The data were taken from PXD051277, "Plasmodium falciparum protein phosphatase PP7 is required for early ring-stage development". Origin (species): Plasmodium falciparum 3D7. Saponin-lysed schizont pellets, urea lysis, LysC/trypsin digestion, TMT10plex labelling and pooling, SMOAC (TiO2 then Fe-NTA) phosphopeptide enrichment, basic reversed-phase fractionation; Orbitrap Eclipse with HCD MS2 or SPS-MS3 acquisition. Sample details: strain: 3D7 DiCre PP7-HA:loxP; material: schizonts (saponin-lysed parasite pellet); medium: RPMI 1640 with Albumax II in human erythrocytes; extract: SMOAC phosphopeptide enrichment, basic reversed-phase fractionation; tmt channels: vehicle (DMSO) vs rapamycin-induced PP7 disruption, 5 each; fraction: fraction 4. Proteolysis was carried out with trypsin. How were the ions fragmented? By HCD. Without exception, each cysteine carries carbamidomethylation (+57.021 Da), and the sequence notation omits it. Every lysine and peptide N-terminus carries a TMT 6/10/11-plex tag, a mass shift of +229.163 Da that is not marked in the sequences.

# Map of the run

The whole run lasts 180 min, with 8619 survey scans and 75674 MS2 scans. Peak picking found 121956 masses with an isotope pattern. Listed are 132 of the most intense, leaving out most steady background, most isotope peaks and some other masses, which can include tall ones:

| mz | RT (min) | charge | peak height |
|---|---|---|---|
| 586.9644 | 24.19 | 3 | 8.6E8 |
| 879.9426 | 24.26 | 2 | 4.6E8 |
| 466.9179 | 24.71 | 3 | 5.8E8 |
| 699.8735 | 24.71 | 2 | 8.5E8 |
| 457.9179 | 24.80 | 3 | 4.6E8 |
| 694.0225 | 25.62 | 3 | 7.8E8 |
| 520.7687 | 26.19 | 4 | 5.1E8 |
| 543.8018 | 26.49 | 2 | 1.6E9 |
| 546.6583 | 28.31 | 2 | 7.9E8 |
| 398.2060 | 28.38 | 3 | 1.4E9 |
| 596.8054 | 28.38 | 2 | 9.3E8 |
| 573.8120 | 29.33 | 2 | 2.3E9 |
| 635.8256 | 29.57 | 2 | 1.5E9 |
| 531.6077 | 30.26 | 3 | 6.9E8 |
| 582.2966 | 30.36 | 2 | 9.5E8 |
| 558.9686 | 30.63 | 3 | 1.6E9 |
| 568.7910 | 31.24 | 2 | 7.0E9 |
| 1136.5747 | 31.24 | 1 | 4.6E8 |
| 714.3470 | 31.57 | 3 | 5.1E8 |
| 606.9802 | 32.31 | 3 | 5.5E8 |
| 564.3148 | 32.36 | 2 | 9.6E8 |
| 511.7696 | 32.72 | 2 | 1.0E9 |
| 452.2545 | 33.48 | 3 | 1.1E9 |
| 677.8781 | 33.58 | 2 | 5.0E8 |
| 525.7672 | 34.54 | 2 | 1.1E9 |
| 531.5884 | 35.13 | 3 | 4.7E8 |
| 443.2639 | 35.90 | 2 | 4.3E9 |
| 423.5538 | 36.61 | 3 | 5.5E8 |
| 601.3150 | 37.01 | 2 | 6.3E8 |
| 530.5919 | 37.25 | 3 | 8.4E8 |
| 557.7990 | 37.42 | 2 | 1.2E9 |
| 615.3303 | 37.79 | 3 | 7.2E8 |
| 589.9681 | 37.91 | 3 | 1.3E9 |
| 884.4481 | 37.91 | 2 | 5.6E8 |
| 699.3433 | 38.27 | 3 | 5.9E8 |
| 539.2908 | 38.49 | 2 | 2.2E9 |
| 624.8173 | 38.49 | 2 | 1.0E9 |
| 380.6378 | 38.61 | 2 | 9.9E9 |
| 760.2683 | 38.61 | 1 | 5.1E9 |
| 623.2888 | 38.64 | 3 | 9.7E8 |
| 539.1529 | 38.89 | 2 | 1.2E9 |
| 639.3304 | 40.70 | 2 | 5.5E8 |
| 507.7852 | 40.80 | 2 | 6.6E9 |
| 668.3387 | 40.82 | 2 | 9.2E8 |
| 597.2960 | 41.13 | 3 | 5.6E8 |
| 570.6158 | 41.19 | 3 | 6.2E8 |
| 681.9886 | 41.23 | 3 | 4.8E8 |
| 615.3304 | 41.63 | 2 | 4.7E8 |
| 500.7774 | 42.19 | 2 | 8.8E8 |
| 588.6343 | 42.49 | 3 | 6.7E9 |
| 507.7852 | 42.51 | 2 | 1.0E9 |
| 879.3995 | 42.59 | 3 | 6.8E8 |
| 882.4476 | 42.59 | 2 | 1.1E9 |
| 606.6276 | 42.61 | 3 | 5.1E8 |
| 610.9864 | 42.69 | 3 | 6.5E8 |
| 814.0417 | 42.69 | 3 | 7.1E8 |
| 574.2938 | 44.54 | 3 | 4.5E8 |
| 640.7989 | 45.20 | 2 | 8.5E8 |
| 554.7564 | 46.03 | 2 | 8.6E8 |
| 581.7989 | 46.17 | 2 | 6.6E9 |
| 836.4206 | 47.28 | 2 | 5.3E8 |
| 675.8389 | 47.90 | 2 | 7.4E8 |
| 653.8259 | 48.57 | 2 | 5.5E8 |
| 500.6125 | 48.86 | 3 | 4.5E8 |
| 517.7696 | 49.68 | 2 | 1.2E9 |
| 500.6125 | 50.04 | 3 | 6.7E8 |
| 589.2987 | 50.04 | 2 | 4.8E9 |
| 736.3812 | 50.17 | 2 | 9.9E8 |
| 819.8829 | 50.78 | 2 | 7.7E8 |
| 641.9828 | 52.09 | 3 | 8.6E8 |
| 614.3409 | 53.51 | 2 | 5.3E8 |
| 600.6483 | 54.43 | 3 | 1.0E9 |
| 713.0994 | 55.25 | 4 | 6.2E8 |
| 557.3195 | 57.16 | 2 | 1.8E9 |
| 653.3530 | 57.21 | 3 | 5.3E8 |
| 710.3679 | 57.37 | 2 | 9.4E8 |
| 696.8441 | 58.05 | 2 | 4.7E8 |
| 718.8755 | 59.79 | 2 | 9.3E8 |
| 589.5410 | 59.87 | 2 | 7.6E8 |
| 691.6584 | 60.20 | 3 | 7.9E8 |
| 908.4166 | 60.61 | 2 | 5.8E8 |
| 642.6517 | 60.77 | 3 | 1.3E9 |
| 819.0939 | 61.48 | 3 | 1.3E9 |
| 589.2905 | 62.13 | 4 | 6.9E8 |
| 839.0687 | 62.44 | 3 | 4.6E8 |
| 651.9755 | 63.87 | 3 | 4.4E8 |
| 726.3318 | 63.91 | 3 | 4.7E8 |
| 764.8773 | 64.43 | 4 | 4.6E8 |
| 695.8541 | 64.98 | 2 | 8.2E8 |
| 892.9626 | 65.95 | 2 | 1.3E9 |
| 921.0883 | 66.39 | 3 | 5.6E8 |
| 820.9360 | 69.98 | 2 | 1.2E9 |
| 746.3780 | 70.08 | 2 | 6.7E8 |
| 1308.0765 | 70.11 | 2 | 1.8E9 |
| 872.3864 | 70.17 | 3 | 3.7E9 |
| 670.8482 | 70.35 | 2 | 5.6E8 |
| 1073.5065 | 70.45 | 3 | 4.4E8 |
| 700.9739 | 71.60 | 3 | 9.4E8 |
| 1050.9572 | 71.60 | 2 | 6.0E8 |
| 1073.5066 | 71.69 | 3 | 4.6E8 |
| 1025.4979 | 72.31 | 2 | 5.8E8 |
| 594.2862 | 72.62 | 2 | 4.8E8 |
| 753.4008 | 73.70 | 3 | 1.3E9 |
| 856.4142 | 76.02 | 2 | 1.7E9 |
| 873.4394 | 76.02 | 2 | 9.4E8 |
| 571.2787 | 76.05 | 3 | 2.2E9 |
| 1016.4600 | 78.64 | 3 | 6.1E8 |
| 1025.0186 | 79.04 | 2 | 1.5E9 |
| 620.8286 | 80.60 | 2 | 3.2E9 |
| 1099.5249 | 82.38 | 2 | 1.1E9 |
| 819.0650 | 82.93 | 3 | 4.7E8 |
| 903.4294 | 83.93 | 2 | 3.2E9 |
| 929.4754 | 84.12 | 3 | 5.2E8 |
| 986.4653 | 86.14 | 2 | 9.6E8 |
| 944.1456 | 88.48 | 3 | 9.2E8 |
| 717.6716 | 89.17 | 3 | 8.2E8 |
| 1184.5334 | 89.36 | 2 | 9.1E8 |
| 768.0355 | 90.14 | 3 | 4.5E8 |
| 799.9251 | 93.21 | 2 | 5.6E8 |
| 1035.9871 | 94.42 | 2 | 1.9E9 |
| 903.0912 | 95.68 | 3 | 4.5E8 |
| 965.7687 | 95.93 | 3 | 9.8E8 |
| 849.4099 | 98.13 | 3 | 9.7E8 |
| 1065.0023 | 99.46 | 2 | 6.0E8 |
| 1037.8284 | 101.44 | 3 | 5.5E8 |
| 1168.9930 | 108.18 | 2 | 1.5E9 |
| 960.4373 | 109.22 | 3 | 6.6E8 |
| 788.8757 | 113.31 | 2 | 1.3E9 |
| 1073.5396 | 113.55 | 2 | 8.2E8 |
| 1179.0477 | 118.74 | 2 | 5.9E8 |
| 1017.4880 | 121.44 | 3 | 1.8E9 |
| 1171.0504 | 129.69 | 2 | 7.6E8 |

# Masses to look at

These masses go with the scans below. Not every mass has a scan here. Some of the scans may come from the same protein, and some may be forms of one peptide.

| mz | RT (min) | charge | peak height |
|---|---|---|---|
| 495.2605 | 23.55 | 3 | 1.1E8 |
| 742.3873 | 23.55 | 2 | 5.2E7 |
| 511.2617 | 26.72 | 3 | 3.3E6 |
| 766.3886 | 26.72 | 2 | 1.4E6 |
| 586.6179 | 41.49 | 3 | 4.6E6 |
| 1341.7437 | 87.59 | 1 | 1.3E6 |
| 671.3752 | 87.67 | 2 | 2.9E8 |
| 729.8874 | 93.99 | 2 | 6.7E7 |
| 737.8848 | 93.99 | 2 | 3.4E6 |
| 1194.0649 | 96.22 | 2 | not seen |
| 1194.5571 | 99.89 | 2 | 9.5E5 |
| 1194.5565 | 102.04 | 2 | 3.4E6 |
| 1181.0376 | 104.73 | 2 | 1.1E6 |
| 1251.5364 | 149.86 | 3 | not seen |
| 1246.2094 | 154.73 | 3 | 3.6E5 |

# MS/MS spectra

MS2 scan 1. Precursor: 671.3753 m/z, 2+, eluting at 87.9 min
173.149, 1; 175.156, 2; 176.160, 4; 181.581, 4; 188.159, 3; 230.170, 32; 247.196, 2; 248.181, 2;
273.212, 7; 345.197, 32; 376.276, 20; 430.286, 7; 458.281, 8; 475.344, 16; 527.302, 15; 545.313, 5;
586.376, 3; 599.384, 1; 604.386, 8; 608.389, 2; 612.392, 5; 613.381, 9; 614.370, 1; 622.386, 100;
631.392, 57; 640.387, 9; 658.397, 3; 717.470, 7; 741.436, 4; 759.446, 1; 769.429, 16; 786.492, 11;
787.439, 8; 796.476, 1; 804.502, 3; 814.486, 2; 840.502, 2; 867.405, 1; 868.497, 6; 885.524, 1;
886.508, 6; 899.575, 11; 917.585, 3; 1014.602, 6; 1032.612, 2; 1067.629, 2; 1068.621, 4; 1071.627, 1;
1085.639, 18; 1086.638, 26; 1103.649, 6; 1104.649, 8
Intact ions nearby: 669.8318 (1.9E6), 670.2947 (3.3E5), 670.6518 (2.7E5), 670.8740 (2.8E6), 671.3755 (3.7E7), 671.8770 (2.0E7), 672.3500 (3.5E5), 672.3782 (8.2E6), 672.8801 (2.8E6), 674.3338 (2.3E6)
Peptide call: DLS(ph)LEVK [good]
Protein: Niemann-Pick type C1-related protein (NCR1, Q8I266) (or a close relative)
Peak assignments: 230.170: whole tag | 345.197: b1 | 376.276: y1 | 430.286: a2 | 458.281: b2 | 475.344: y2 | 527.302: b3-H3PO4 | 586.376: y3-H2O | 604.386: y3 | 622.386: parent-H3PO4^2+ | 640.387: b4-H3PO4 | 717.470: y4 | 769.429: b5-H3PO4 | 786.492: y5-H3PO4 | 867.405: b5 | 868.497: b6-H3PO4 | 899.575: y6-H3PO4

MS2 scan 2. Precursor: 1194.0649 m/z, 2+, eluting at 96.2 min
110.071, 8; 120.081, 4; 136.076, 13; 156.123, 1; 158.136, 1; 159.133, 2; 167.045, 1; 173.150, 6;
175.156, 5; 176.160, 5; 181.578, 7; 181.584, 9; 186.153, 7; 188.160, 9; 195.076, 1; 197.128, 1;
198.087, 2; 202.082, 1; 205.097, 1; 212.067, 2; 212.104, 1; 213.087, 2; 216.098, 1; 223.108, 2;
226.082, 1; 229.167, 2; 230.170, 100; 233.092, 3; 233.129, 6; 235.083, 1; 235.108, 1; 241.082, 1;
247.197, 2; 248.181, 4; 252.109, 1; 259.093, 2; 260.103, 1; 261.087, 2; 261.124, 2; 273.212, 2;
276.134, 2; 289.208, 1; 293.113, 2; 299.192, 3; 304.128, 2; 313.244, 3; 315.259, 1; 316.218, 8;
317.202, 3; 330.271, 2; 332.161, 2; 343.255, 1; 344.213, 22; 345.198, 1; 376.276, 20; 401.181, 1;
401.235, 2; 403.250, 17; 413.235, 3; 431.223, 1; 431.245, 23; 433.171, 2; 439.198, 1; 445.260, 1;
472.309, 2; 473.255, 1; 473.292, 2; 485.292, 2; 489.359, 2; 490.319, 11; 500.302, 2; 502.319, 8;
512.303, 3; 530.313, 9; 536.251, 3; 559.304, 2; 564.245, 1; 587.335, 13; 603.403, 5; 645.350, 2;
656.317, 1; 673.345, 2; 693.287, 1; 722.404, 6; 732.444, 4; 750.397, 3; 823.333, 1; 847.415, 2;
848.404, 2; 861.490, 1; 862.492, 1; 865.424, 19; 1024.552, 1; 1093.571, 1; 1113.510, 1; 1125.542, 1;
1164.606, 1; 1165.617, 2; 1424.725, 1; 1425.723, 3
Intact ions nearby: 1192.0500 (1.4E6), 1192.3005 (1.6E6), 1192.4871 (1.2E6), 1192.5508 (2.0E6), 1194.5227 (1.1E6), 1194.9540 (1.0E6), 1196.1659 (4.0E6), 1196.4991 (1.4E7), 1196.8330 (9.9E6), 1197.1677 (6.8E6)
Peptide call: NSVGYDPYAS(ph)YEEINK [firm]
Protein: Uncharacterized protein (PF3D7_0508600, A0A5K1K8H8)
Peak assignments: 136.076: immonium Y | 213.087: int. DP | 230.170: whole tag | 233.129: int. PY-CO | 235.108: int. YA | 241.082: int. EE-H2O | 259.093: int. EE | 261.124: int. PY | 293.113: int. YE | 316.218: a1 | 332.161: int. PYA | 344.213: b1 | 376.276: y1 | 403.250: a2 | 413.235: b2-H2O | 431.245: b2 | 433.171: int. GYDP | 472.309: y2-H2O | 473.292: y2-NH3 | 490.319: y2 | 502.319: a3 | 512.303: b3-H2O | 530.313: b3 | 587.335: b4 | 603.403: y3 | 722.404: a5 | 732.444: y4 | 750.397: b5 | 847.415: b6-H2O | 848.404: b6-NH3 | 861.490: y5 | 862.492: y5 isotope | 865.424: b6 | 1024.552: y6 | 1093.571: y7-H3PO4 | 1125.542: b8 | 1164.606: y8-H3PO4 | 1165.617: y8-H3PO4 isotope | 1424.725: y10-H3PO4

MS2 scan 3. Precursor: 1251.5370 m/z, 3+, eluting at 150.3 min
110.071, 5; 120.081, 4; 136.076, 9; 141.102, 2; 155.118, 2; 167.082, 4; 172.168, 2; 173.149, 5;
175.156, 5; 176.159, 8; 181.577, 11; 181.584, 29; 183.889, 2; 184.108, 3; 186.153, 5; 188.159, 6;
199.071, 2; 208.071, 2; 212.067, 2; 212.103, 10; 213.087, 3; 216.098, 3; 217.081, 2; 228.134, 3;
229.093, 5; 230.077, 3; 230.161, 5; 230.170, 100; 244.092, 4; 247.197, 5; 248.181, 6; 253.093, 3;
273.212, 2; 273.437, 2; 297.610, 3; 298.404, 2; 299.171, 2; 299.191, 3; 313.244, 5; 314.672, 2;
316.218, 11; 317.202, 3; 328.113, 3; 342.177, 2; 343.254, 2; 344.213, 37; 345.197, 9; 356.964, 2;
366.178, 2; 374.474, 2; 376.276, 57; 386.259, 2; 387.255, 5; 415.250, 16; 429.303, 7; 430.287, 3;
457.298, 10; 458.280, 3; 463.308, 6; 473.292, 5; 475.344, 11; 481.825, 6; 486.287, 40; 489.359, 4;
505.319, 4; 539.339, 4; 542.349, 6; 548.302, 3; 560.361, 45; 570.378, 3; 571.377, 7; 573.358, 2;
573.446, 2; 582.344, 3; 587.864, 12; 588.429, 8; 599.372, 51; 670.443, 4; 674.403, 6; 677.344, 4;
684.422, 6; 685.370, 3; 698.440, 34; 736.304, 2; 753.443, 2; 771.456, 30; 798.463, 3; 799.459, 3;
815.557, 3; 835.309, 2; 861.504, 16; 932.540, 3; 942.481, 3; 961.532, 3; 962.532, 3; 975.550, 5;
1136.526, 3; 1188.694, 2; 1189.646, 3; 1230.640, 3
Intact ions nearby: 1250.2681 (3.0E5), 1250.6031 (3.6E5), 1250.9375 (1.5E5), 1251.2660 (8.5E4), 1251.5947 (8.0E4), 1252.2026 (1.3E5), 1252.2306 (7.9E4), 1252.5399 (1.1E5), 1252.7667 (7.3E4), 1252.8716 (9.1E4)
Peptide call: NAALVYAS(ph)NNGM(ox)S(ph)S(ph)NLNNVNEDGFPNPSK [good]
Protein: Niemann-Pick type C1-related protein (NCR1, Q8I266)
Peak assignments: 120.081: immonium F | 136.076: immonium Y | 184.108: int. PN-CO | 212.103: int. PN | 216.098: int. NE-CO | 228.134: int. NL | 229.093: int. NN | 230.170: whole tag | 244.092: int. NE | 316.218: a1 | 342.177: int. NLN | 344.213: b1 | 376.276: y1 | 387.255: a2 | 415.250: b2 | 463.308: y2 | 486.287: b3 | 542.349: y3-H2O | 560.361: y3 | 571.377: a4 | 582.344: b4-NH3 | 599.372: b4 | 670.443: a5 | 674.403: y4 | 698.440: b5 | 753.443: y5-H2O | 771.456: y5 | 861.504: b6 | 932.540: b7 | 975.550: y7

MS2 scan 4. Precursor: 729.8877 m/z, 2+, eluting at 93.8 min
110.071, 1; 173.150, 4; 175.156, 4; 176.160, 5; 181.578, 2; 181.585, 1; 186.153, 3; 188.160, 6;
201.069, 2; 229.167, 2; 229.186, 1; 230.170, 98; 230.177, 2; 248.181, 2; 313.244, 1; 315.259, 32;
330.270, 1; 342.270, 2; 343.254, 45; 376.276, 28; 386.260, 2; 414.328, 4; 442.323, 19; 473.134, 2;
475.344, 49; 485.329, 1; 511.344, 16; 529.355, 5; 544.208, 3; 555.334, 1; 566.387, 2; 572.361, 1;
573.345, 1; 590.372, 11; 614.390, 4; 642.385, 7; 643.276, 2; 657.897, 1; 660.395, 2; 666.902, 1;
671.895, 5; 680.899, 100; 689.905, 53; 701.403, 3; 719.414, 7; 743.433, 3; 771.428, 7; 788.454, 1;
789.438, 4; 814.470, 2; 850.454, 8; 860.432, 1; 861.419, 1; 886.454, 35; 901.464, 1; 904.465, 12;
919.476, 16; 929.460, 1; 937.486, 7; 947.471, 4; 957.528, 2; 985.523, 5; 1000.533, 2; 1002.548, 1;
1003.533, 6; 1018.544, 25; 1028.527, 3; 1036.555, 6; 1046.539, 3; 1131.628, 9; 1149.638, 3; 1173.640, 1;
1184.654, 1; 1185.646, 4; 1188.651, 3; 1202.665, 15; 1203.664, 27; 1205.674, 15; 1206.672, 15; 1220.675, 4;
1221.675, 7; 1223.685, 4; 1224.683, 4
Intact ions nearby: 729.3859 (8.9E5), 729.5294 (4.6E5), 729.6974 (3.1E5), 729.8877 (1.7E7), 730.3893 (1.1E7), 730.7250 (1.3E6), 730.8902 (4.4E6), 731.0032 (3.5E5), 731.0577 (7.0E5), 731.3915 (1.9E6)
Peptide call: IVS(ph)MEDVK [firm]
Protein: Niemann-Pick type C1-related protein (NCR1, Q8I266)
Peak assignments: 230.170: whole tag | 315.259: a1 | 343.254: b1 | 376.276: y1 | 414.328: a2 | 442.323: b2 | 475.344: y2 | 511.344: b3-H3PO4 | 572.361: y3-H2O | 573.345: y3-NH3 | 590.372: y3 | 642.385: b4-H3PO4 | 680.899: parent-H3PO4^2+ | 701.403: y4-H2O | 719.414: y4 | 771.428: b5-H3PO4 | 850.454: y5 | 886.454: b6-H3PO4 | 919.476: y6-H3PO4 | 985.523: b7-H3PO4 | 1018.544: y7-H3PO4

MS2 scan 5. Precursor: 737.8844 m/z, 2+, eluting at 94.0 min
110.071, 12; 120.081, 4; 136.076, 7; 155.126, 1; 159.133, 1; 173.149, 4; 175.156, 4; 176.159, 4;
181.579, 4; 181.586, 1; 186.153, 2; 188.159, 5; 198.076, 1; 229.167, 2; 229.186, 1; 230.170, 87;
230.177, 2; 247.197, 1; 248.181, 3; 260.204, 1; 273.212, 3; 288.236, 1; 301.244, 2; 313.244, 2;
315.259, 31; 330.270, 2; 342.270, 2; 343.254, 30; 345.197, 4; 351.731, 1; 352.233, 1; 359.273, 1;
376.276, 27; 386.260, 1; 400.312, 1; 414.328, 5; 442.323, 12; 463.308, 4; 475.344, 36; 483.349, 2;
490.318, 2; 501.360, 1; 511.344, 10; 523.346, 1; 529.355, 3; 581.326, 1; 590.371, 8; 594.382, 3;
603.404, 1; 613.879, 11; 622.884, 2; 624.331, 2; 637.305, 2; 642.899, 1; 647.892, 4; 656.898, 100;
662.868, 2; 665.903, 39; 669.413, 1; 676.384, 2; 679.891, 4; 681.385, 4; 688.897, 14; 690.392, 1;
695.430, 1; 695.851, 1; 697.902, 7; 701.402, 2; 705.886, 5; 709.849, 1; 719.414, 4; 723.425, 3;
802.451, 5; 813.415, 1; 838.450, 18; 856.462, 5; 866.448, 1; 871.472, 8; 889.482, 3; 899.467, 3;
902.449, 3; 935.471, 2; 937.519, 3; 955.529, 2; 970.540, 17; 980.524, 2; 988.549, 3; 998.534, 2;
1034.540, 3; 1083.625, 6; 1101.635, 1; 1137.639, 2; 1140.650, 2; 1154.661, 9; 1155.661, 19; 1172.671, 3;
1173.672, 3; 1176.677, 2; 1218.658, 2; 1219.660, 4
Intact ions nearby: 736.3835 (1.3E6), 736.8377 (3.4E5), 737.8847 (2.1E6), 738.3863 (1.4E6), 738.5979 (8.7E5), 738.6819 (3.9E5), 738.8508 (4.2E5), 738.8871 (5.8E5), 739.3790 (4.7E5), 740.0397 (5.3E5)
Compared with scan 4, the neutral mass is about 15.99 Da heavier. Recurring here: that scan's b1, b2, y1, y2, y3 and y4. Shifted by that mass: scan 4's y5 to 866.448.
Peptide call: IVS(ph)M(ox)EDVK [firm]
Protein: Niemann-Pick type C1-related protein (NCR1, Q8I266)
Peak assignments: 230.170: whole tag | 315.259: a1 | 343.254: b1 | 376.276: y1 | 414.328: a2 | 442.323: b2 | 475.344: y2 | 511.344: b3-H3PO4 | 581.326: a3 | 590.371: y3 | 688.897: parent-H3PO4^2+ | 701.402: y4-H2O | 705.886: parent-CH4SO^2+ | 719.414: y4 | 802.451: y5-CH4SO | 866.448: y5 | 902.449: b6-H3PO4 | 935.471: y6-H3PO4 | 1034.540: y7-H3PO4

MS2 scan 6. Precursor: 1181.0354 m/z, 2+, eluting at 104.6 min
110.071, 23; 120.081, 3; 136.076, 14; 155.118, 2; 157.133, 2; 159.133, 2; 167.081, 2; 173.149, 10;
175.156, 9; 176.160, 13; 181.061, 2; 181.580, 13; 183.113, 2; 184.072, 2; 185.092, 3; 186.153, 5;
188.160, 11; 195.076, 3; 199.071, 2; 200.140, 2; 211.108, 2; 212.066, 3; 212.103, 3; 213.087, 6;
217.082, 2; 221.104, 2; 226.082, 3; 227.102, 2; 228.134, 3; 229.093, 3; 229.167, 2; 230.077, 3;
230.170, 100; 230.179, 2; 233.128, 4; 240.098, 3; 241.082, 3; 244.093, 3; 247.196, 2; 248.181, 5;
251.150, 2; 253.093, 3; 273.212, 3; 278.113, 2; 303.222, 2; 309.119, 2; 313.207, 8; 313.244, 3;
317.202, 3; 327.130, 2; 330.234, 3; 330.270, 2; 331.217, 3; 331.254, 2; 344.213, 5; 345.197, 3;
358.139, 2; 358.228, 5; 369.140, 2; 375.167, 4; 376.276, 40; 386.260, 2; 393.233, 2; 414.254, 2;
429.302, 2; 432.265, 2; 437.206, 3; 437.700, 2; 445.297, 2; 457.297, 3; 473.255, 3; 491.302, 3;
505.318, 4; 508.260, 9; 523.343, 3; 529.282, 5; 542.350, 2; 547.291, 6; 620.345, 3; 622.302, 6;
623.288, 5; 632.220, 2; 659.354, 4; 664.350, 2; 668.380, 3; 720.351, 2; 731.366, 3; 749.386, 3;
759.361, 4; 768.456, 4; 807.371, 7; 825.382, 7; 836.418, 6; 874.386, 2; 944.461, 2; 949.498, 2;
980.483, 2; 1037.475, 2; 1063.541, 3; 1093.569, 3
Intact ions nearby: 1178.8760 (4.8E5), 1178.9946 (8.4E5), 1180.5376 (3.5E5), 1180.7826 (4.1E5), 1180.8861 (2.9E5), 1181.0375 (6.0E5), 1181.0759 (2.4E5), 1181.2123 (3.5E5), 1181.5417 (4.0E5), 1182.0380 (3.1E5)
Peptide call: TTDY(ph)DFM(ox)VNISEEDK [good]
Protein: Uncharacterized protein (PF3D7_1348600, A0A5K1K8Z2)
Peak assignments: 120.081: immonium F | 136.076: immonium Y | 230.170: whole tag | 303.222: a1 | 331.217: b1 | 376.276: y1 | 414.254: b2-H2O | 432.265: b2 | 491.302: y2 | 529.282: b3-H2O | 547.291: b3 | 620.345: y3 | 720.351: y10-NH3^2+ | 749.386: y4 | 836.418: y5 | 949.498: y6 | 1063.541: y7

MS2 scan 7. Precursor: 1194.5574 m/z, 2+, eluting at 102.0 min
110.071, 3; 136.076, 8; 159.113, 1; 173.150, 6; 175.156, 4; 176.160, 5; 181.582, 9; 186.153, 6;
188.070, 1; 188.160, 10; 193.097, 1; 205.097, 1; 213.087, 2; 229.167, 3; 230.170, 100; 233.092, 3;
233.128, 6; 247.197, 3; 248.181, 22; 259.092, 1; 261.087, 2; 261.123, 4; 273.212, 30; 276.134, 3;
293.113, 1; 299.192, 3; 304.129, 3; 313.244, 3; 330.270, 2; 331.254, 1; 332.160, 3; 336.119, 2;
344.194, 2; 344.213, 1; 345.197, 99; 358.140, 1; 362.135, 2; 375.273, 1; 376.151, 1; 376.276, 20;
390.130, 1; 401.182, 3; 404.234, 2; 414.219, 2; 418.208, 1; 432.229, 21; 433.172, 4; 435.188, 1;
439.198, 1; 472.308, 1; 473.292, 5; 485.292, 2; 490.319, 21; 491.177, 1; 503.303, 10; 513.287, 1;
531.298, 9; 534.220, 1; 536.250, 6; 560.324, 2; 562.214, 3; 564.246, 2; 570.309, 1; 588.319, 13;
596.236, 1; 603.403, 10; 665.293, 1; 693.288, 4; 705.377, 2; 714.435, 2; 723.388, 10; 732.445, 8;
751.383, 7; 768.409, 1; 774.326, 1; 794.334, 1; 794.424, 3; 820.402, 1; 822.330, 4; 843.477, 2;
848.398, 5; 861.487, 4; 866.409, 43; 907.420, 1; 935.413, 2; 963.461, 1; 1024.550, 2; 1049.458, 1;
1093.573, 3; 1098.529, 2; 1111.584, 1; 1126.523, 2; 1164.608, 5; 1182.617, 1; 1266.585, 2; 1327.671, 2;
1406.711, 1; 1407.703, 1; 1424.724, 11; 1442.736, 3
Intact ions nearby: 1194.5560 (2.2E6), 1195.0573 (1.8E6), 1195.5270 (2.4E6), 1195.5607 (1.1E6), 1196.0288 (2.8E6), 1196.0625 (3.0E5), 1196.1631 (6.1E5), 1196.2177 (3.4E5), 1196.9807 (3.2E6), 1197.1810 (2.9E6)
Against scan 2, the neutral mass is about 0.98 Da heavier. Recurring here: scan 2's y1, y2, y3, y4, y5 and y6. Shifted by that mass: that scan's b1 to 345.197.
Peptide call: N(deam)S(ph)VGYDPYASYEEINK [good]
Protein: Uncharacterized protein (PF3D7_0508600, A0A5K1K8H8)
Peak assignments: 136.076: immonium Y | 230.170: whole tag | 332.160: int. PYA | 336.119: int. GYD | 345.197: b1 | 376.151: int. YDP | 376.276: y1 | 414.219: b2-H3PO4 | 433.172: int. GYDP | 435.188: int. VGYD | 472.308: y2-H2O | 473.292: y2-NH3 | 490.319: y2 | 513.287: b3-H3PO4 | 570.309: b4-H3PO4 | 603.403: y3 | 714.435: y4-H2O | 732.445: y4 | 843.477: y5-H2O | 848.398: b6-H3PO4 | 861.487: y5 | 1024.550: y6 | 1093.573: y7-H2O | 1111.584: y7 | 1164.608: y8-H2O | 1182.617: y8 | 1266.585: b10-H3PO4 | 1327.671: y9-H2O | 1424.724: y10-H2O | 1442.736: y10

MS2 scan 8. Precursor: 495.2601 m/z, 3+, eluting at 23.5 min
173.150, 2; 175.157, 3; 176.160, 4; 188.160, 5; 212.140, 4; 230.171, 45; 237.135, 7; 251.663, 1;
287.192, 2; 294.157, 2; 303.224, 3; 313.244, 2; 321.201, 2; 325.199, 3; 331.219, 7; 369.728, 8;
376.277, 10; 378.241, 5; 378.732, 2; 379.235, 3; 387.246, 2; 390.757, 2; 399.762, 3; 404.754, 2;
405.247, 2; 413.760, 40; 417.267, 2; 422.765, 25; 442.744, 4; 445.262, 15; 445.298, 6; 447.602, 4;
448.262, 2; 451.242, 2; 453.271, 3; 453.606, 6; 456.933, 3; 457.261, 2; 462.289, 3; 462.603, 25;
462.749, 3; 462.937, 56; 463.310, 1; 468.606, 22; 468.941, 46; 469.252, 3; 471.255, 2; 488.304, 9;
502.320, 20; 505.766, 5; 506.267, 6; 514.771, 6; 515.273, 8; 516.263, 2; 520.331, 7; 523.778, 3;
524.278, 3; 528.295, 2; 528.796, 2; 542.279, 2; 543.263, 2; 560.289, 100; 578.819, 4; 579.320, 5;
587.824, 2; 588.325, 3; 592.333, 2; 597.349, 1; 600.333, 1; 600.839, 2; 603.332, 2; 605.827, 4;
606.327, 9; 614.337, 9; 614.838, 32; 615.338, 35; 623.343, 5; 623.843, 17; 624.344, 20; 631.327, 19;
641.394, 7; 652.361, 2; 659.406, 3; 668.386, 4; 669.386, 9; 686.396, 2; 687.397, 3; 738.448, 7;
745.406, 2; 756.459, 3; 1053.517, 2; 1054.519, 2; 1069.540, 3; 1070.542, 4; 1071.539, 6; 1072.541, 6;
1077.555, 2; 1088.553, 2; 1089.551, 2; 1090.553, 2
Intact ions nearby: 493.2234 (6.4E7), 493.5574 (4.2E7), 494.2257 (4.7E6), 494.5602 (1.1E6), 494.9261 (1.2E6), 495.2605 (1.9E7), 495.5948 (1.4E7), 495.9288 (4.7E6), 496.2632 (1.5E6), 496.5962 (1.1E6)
Peptide call: TNDAPRGS(ph)K [firm]
Protein: Uncharacterized protein (PF3D7_1348600, A0A5K1K8Z2)
Peak assignments: 230.171: whole tag | 251.663: y3-H3PO4^2+ | 303.224: a1 | 325.199: int. APR | 331.219: b1 | 376.277: y1 | 378.241: y5-H3PO4^2+ | 413.760: y6-H3PO4^2+ | 417.267: a2 | 442.744: b6^2+ | 445.262: b2 | 445.298: y2-H3PO4 | 462.603: parent-H3PO4^3+ | 462.749: y6^2+ | 471.255: b7^2+ | 502.320: y3-H3PO4 | 505.766: b8-H3PO4^2+ | 506.267: b8-H3PO4^2+ isotope | 528.295: y8-H3PO4^2+ | 542.279: b3-H2O | 560.289: b3 | 603.332: a4 | 631.327: b4

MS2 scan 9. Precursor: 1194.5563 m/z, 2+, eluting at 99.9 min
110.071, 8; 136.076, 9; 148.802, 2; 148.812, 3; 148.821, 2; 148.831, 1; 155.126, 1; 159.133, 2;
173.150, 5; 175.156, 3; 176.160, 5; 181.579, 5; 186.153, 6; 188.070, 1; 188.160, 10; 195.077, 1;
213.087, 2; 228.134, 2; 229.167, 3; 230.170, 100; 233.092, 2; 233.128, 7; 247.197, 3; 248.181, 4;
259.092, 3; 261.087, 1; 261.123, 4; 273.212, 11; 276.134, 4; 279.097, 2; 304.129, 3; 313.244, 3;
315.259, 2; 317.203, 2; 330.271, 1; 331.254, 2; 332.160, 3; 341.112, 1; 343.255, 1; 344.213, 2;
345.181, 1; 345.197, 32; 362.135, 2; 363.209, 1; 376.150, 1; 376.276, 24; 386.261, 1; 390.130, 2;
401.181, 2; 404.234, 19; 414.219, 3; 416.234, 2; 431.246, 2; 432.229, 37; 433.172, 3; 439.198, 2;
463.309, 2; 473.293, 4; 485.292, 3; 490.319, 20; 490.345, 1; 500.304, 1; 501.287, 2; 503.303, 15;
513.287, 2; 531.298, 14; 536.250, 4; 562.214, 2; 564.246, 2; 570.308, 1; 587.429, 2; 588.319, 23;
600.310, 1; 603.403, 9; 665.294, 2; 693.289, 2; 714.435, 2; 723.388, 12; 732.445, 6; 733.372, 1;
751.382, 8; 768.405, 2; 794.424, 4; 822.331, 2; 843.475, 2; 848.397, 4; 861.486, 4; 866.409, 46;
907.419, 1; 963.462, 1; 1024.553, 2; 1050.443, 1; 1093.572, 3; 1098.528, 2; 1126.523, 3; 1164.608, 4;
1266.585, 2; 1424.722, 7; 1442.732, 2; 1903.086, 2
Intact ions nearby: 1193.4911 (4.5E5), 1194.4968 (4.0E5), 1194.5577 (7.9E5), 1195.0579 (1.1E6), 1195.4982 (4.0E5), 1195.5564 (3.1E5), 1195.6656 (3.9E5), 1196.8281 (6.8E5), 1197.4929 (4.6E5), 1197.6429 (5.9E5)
The same precursor as scan 7, but 2 min earlier. A modification may sit on another residue here, which would move the fragments between the two sites. Shared peaks include scan 7's b1, y1, y2, y3, y4, y5 and y6.
Peptide call: N(deam)SVGYDPY(ph)ASYEEINK [good]
Protein: Uncharacterized protein (PF3D7_0508600, A0A5K1K8H8)
Peak assignments: 136.076: immonium Y | 213.087: int. DP | 228.134: int. IN | 230.170: whole tag | 259.092: int. EE | 279.097: int. YD | 317.203: a1 | 345.197: b1 | 376.150: int. YDP | 376.276: y1 | 404.234: a2 | 414.219: b2-H2O | 432.229: b2 | 433.172: int. GYDP | 473.293: y2-NH3 | 490.319: y2 | 503.303: a3 | 513.287: b3-H2O | 531.298: b3 | 570.308: b4-H2O | 588.319: b4 | 603.403: y3 | 714.435: y4-H2O | 723.388: a5 | 732.445: y4 | 733.372: b5-H2O | 751.382: b5 | 843.475: y5-H2O | 848.397: b6-H2O | 861.486: y5 | 866.409: b6 | 963.462: b7 | 1024.553: y6 | 1093.572: y7-H2O | 1164.608: y8-H2O

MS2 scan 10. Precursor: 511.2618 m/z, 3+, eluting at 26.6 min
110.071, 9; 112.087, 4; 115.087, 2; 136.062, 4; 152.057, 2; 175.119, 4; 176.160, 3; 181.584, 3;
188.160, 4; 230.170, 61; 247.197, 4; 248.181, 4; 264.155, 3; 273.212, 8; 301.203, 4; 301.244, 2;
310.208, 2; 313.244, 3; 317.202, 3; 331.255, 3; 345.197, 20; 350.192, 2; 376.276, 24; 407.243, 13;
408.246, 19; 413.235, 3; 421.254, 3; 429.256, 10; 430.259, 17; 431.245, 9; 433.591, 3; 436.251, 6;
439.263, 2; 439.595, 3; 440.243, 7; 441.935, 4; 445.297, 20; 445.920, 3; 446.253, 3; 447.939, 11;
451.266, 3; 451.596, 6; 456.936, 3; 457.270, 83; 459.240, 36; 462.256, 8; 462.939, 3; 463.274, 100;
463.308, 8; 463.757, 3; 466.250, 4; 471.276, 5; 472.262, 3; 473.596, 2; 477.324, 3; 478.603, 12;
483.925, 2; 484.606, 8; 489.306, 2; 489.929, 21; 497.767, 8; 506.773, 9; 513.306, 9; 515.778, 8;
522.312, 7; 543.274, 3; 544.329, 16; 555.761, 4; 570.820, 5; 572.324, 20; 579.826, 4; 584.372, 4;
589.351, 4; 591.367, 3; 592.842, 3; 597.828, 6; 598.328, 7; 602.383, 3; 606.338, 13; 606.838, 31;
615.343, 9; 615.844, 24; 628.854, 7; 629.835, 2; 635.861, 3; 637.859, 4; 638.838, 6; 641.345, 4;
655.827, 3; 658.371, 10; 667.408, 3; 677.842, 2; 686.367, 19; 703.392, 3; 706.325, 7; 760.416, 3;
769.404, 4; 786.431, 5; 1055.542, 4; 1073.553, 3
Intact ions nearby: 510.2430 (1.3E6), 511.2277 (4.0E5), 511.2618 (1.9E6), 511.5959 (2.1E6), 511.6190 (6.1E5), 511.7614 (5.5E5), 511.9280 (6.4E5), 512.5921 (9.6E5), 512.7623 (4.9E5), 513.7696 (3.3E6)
Peptide call: DNINM(ox)RS(ph)K [firm]
Protein: Uncharacterized protein (PF3D7_1348600, A0A5K1K8Z2)
Peak assignments: 112.087: immonium R-NH3 | 230.170: whole tag | 301.203: y3-H3PO4^2+ | 317.202: a1 | 345.197: b1 | 350.192: y3^2+ | 376.276: y1 | 431.245: a2 | 445.297: y2-H3PO4 | 459.240: b2 | 478.603: parent-H3PO4^3+ | 489.929: parent-CH4SO^3+ | 543.274: y2 | 544.329: a3 | 572.324: b3 | 658.371: a4 | 686.367: b4 | 769.404: b5-CH4SO

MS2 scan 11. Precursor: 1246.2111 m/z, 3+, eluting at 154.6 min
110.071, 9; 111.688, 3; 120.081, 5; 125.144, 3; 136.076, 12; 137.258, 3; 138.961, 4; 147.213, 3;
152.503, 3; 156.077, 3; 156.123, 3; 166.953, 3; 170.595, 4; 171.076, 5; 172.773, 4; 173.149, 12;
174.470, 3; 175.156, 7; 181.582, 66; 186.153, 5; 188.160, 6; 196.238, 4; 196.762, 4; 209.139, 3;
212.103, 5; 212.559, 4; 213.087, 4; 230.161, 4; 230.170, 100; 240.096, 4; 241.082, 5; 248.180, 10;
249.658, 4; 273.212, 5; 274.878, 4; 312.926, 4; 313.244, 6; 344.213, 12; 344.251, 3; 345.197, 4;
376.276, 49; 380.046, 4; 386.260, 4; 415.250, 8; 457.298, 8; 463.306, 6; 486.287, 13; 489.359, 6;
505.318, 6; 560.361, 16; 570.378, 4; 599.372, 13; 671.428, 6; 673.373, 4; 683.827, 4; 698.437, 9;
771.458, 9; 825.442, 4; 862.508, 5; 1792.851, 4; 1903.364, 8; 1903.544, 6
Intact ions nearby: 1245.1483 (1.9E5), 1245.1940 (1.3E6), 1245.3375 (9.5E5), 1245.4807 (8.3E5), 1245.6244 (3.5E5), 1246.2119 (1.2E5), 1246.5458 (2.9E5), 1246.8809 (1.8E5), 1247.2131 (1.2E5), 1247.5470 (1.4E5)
Peptide call: NAALVY(ph)AS(ph)NNGMSS(ph)NLNNVNEDGFPNPSK [tentative]; or NAALVY(ph)AS(ph)NNGMS(ph)SNLNNVNEDGFPNPSK [speculative]; or NAALVY(ph)ASNNGMS(ph)S(ph)NLNNVNEDGFPNPSK [speculative]
Same sequence; the site is what is uncertain.
Protein: Niemann-Pick type C1-related protein (NCR1, Q8I266)
Peak assignments (best match): 120.081: immonium F | 136.076: immonium Y | 230.170: whole tag | 344.213: b1 | 376.276: y1 | 415.250: b2 | 463.306: y2 | 486.287: b3 | 560.361: y3 | 599.372: b4 | 698.437: b5 | 771.458: y5

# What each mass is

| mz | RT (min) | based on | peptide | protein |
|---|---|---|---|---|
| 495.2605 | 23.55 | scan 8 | TNDAPRGS(ph)K | Uncharacterized protein (A0A5K1K8Z2) |
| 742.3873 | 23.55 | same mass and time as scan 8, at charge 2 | TNDAPRGS(ph)K | Uncharacterized protein (A0A5K1K8Z2) |
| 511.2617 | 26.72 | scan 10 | DNINM(ox)RS(ph)K | Uncharacterized protein (A0A5K1K8Z2) |
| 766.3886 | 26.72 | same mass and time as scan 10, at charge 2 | DNINM(ox)RS(ph)K | Uncharacterized protein (A0A5K1K8Z2) |
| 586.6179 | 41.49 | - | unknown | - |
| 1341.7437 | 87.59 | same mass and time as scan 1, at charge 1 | DLS(ph)LEVK | NCR1 (or a close relative) |
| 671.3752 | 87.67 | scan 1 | DLS(ph)LEVK | NCR1 (or a close relative) |
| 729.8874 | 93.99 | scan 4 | IVS(ph)MEDVK | NCR1 |
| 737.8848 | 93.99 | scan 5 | IVS(ph)M(ox)EDVK | NCR1 |
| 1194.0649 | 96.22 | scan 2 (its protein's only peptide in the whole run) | NSVGYDPYAS(ph)YEEINK | Uncharacterized protein (A0A5K1K8H8) (rests on one peptide) |
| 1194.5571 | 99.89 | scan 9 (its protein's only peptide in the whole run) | N(deam)SVGYDPY(ph)ASYEEINK | Uncharacterized protein (A0A5K1K8H8) (rests on one peptide) |
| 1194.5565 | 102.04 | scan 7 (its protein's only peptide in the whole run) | N(deam)S(ph)VGYDPYASYEEINK | Uncharacterized protein (A0A5K1K8H8) (rests on one peptide) |
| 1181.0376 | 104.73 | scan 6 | TTDY(ph)DFM(ox)VNISEEDK | Uncharacterized protein (A0A5K1K8Z2) |
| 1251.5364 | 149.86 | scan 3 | NAALVYAS(ph)NNGM(ox)S(ph)S(ph)NLNNVNEDGFPNPSK | NCR1 |
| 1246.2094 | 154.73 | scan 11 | NAALVY(ph)AS(ph)NNGMSS(ph)NLNNVNEDGFPNPSK (site uncertain) | NCR1 |

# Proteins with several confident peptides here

- Scans 1, 3, 4, 5 and 11: 3 peptides of Niemann-Pick type C1-related protein (NCR1, Q8I266). These scans cover residues 706-712 and 743-779 of its 1470 residues. 1 of the peptides could also come from a close relative.
- Scans 6, 8 and 10: 3 peptides of Uncharacterized protein (PF3D7_1348600, A0A5K1K8Z2). These scans cover residues 30-38, 56-70 and 248-255 of its 371 residues.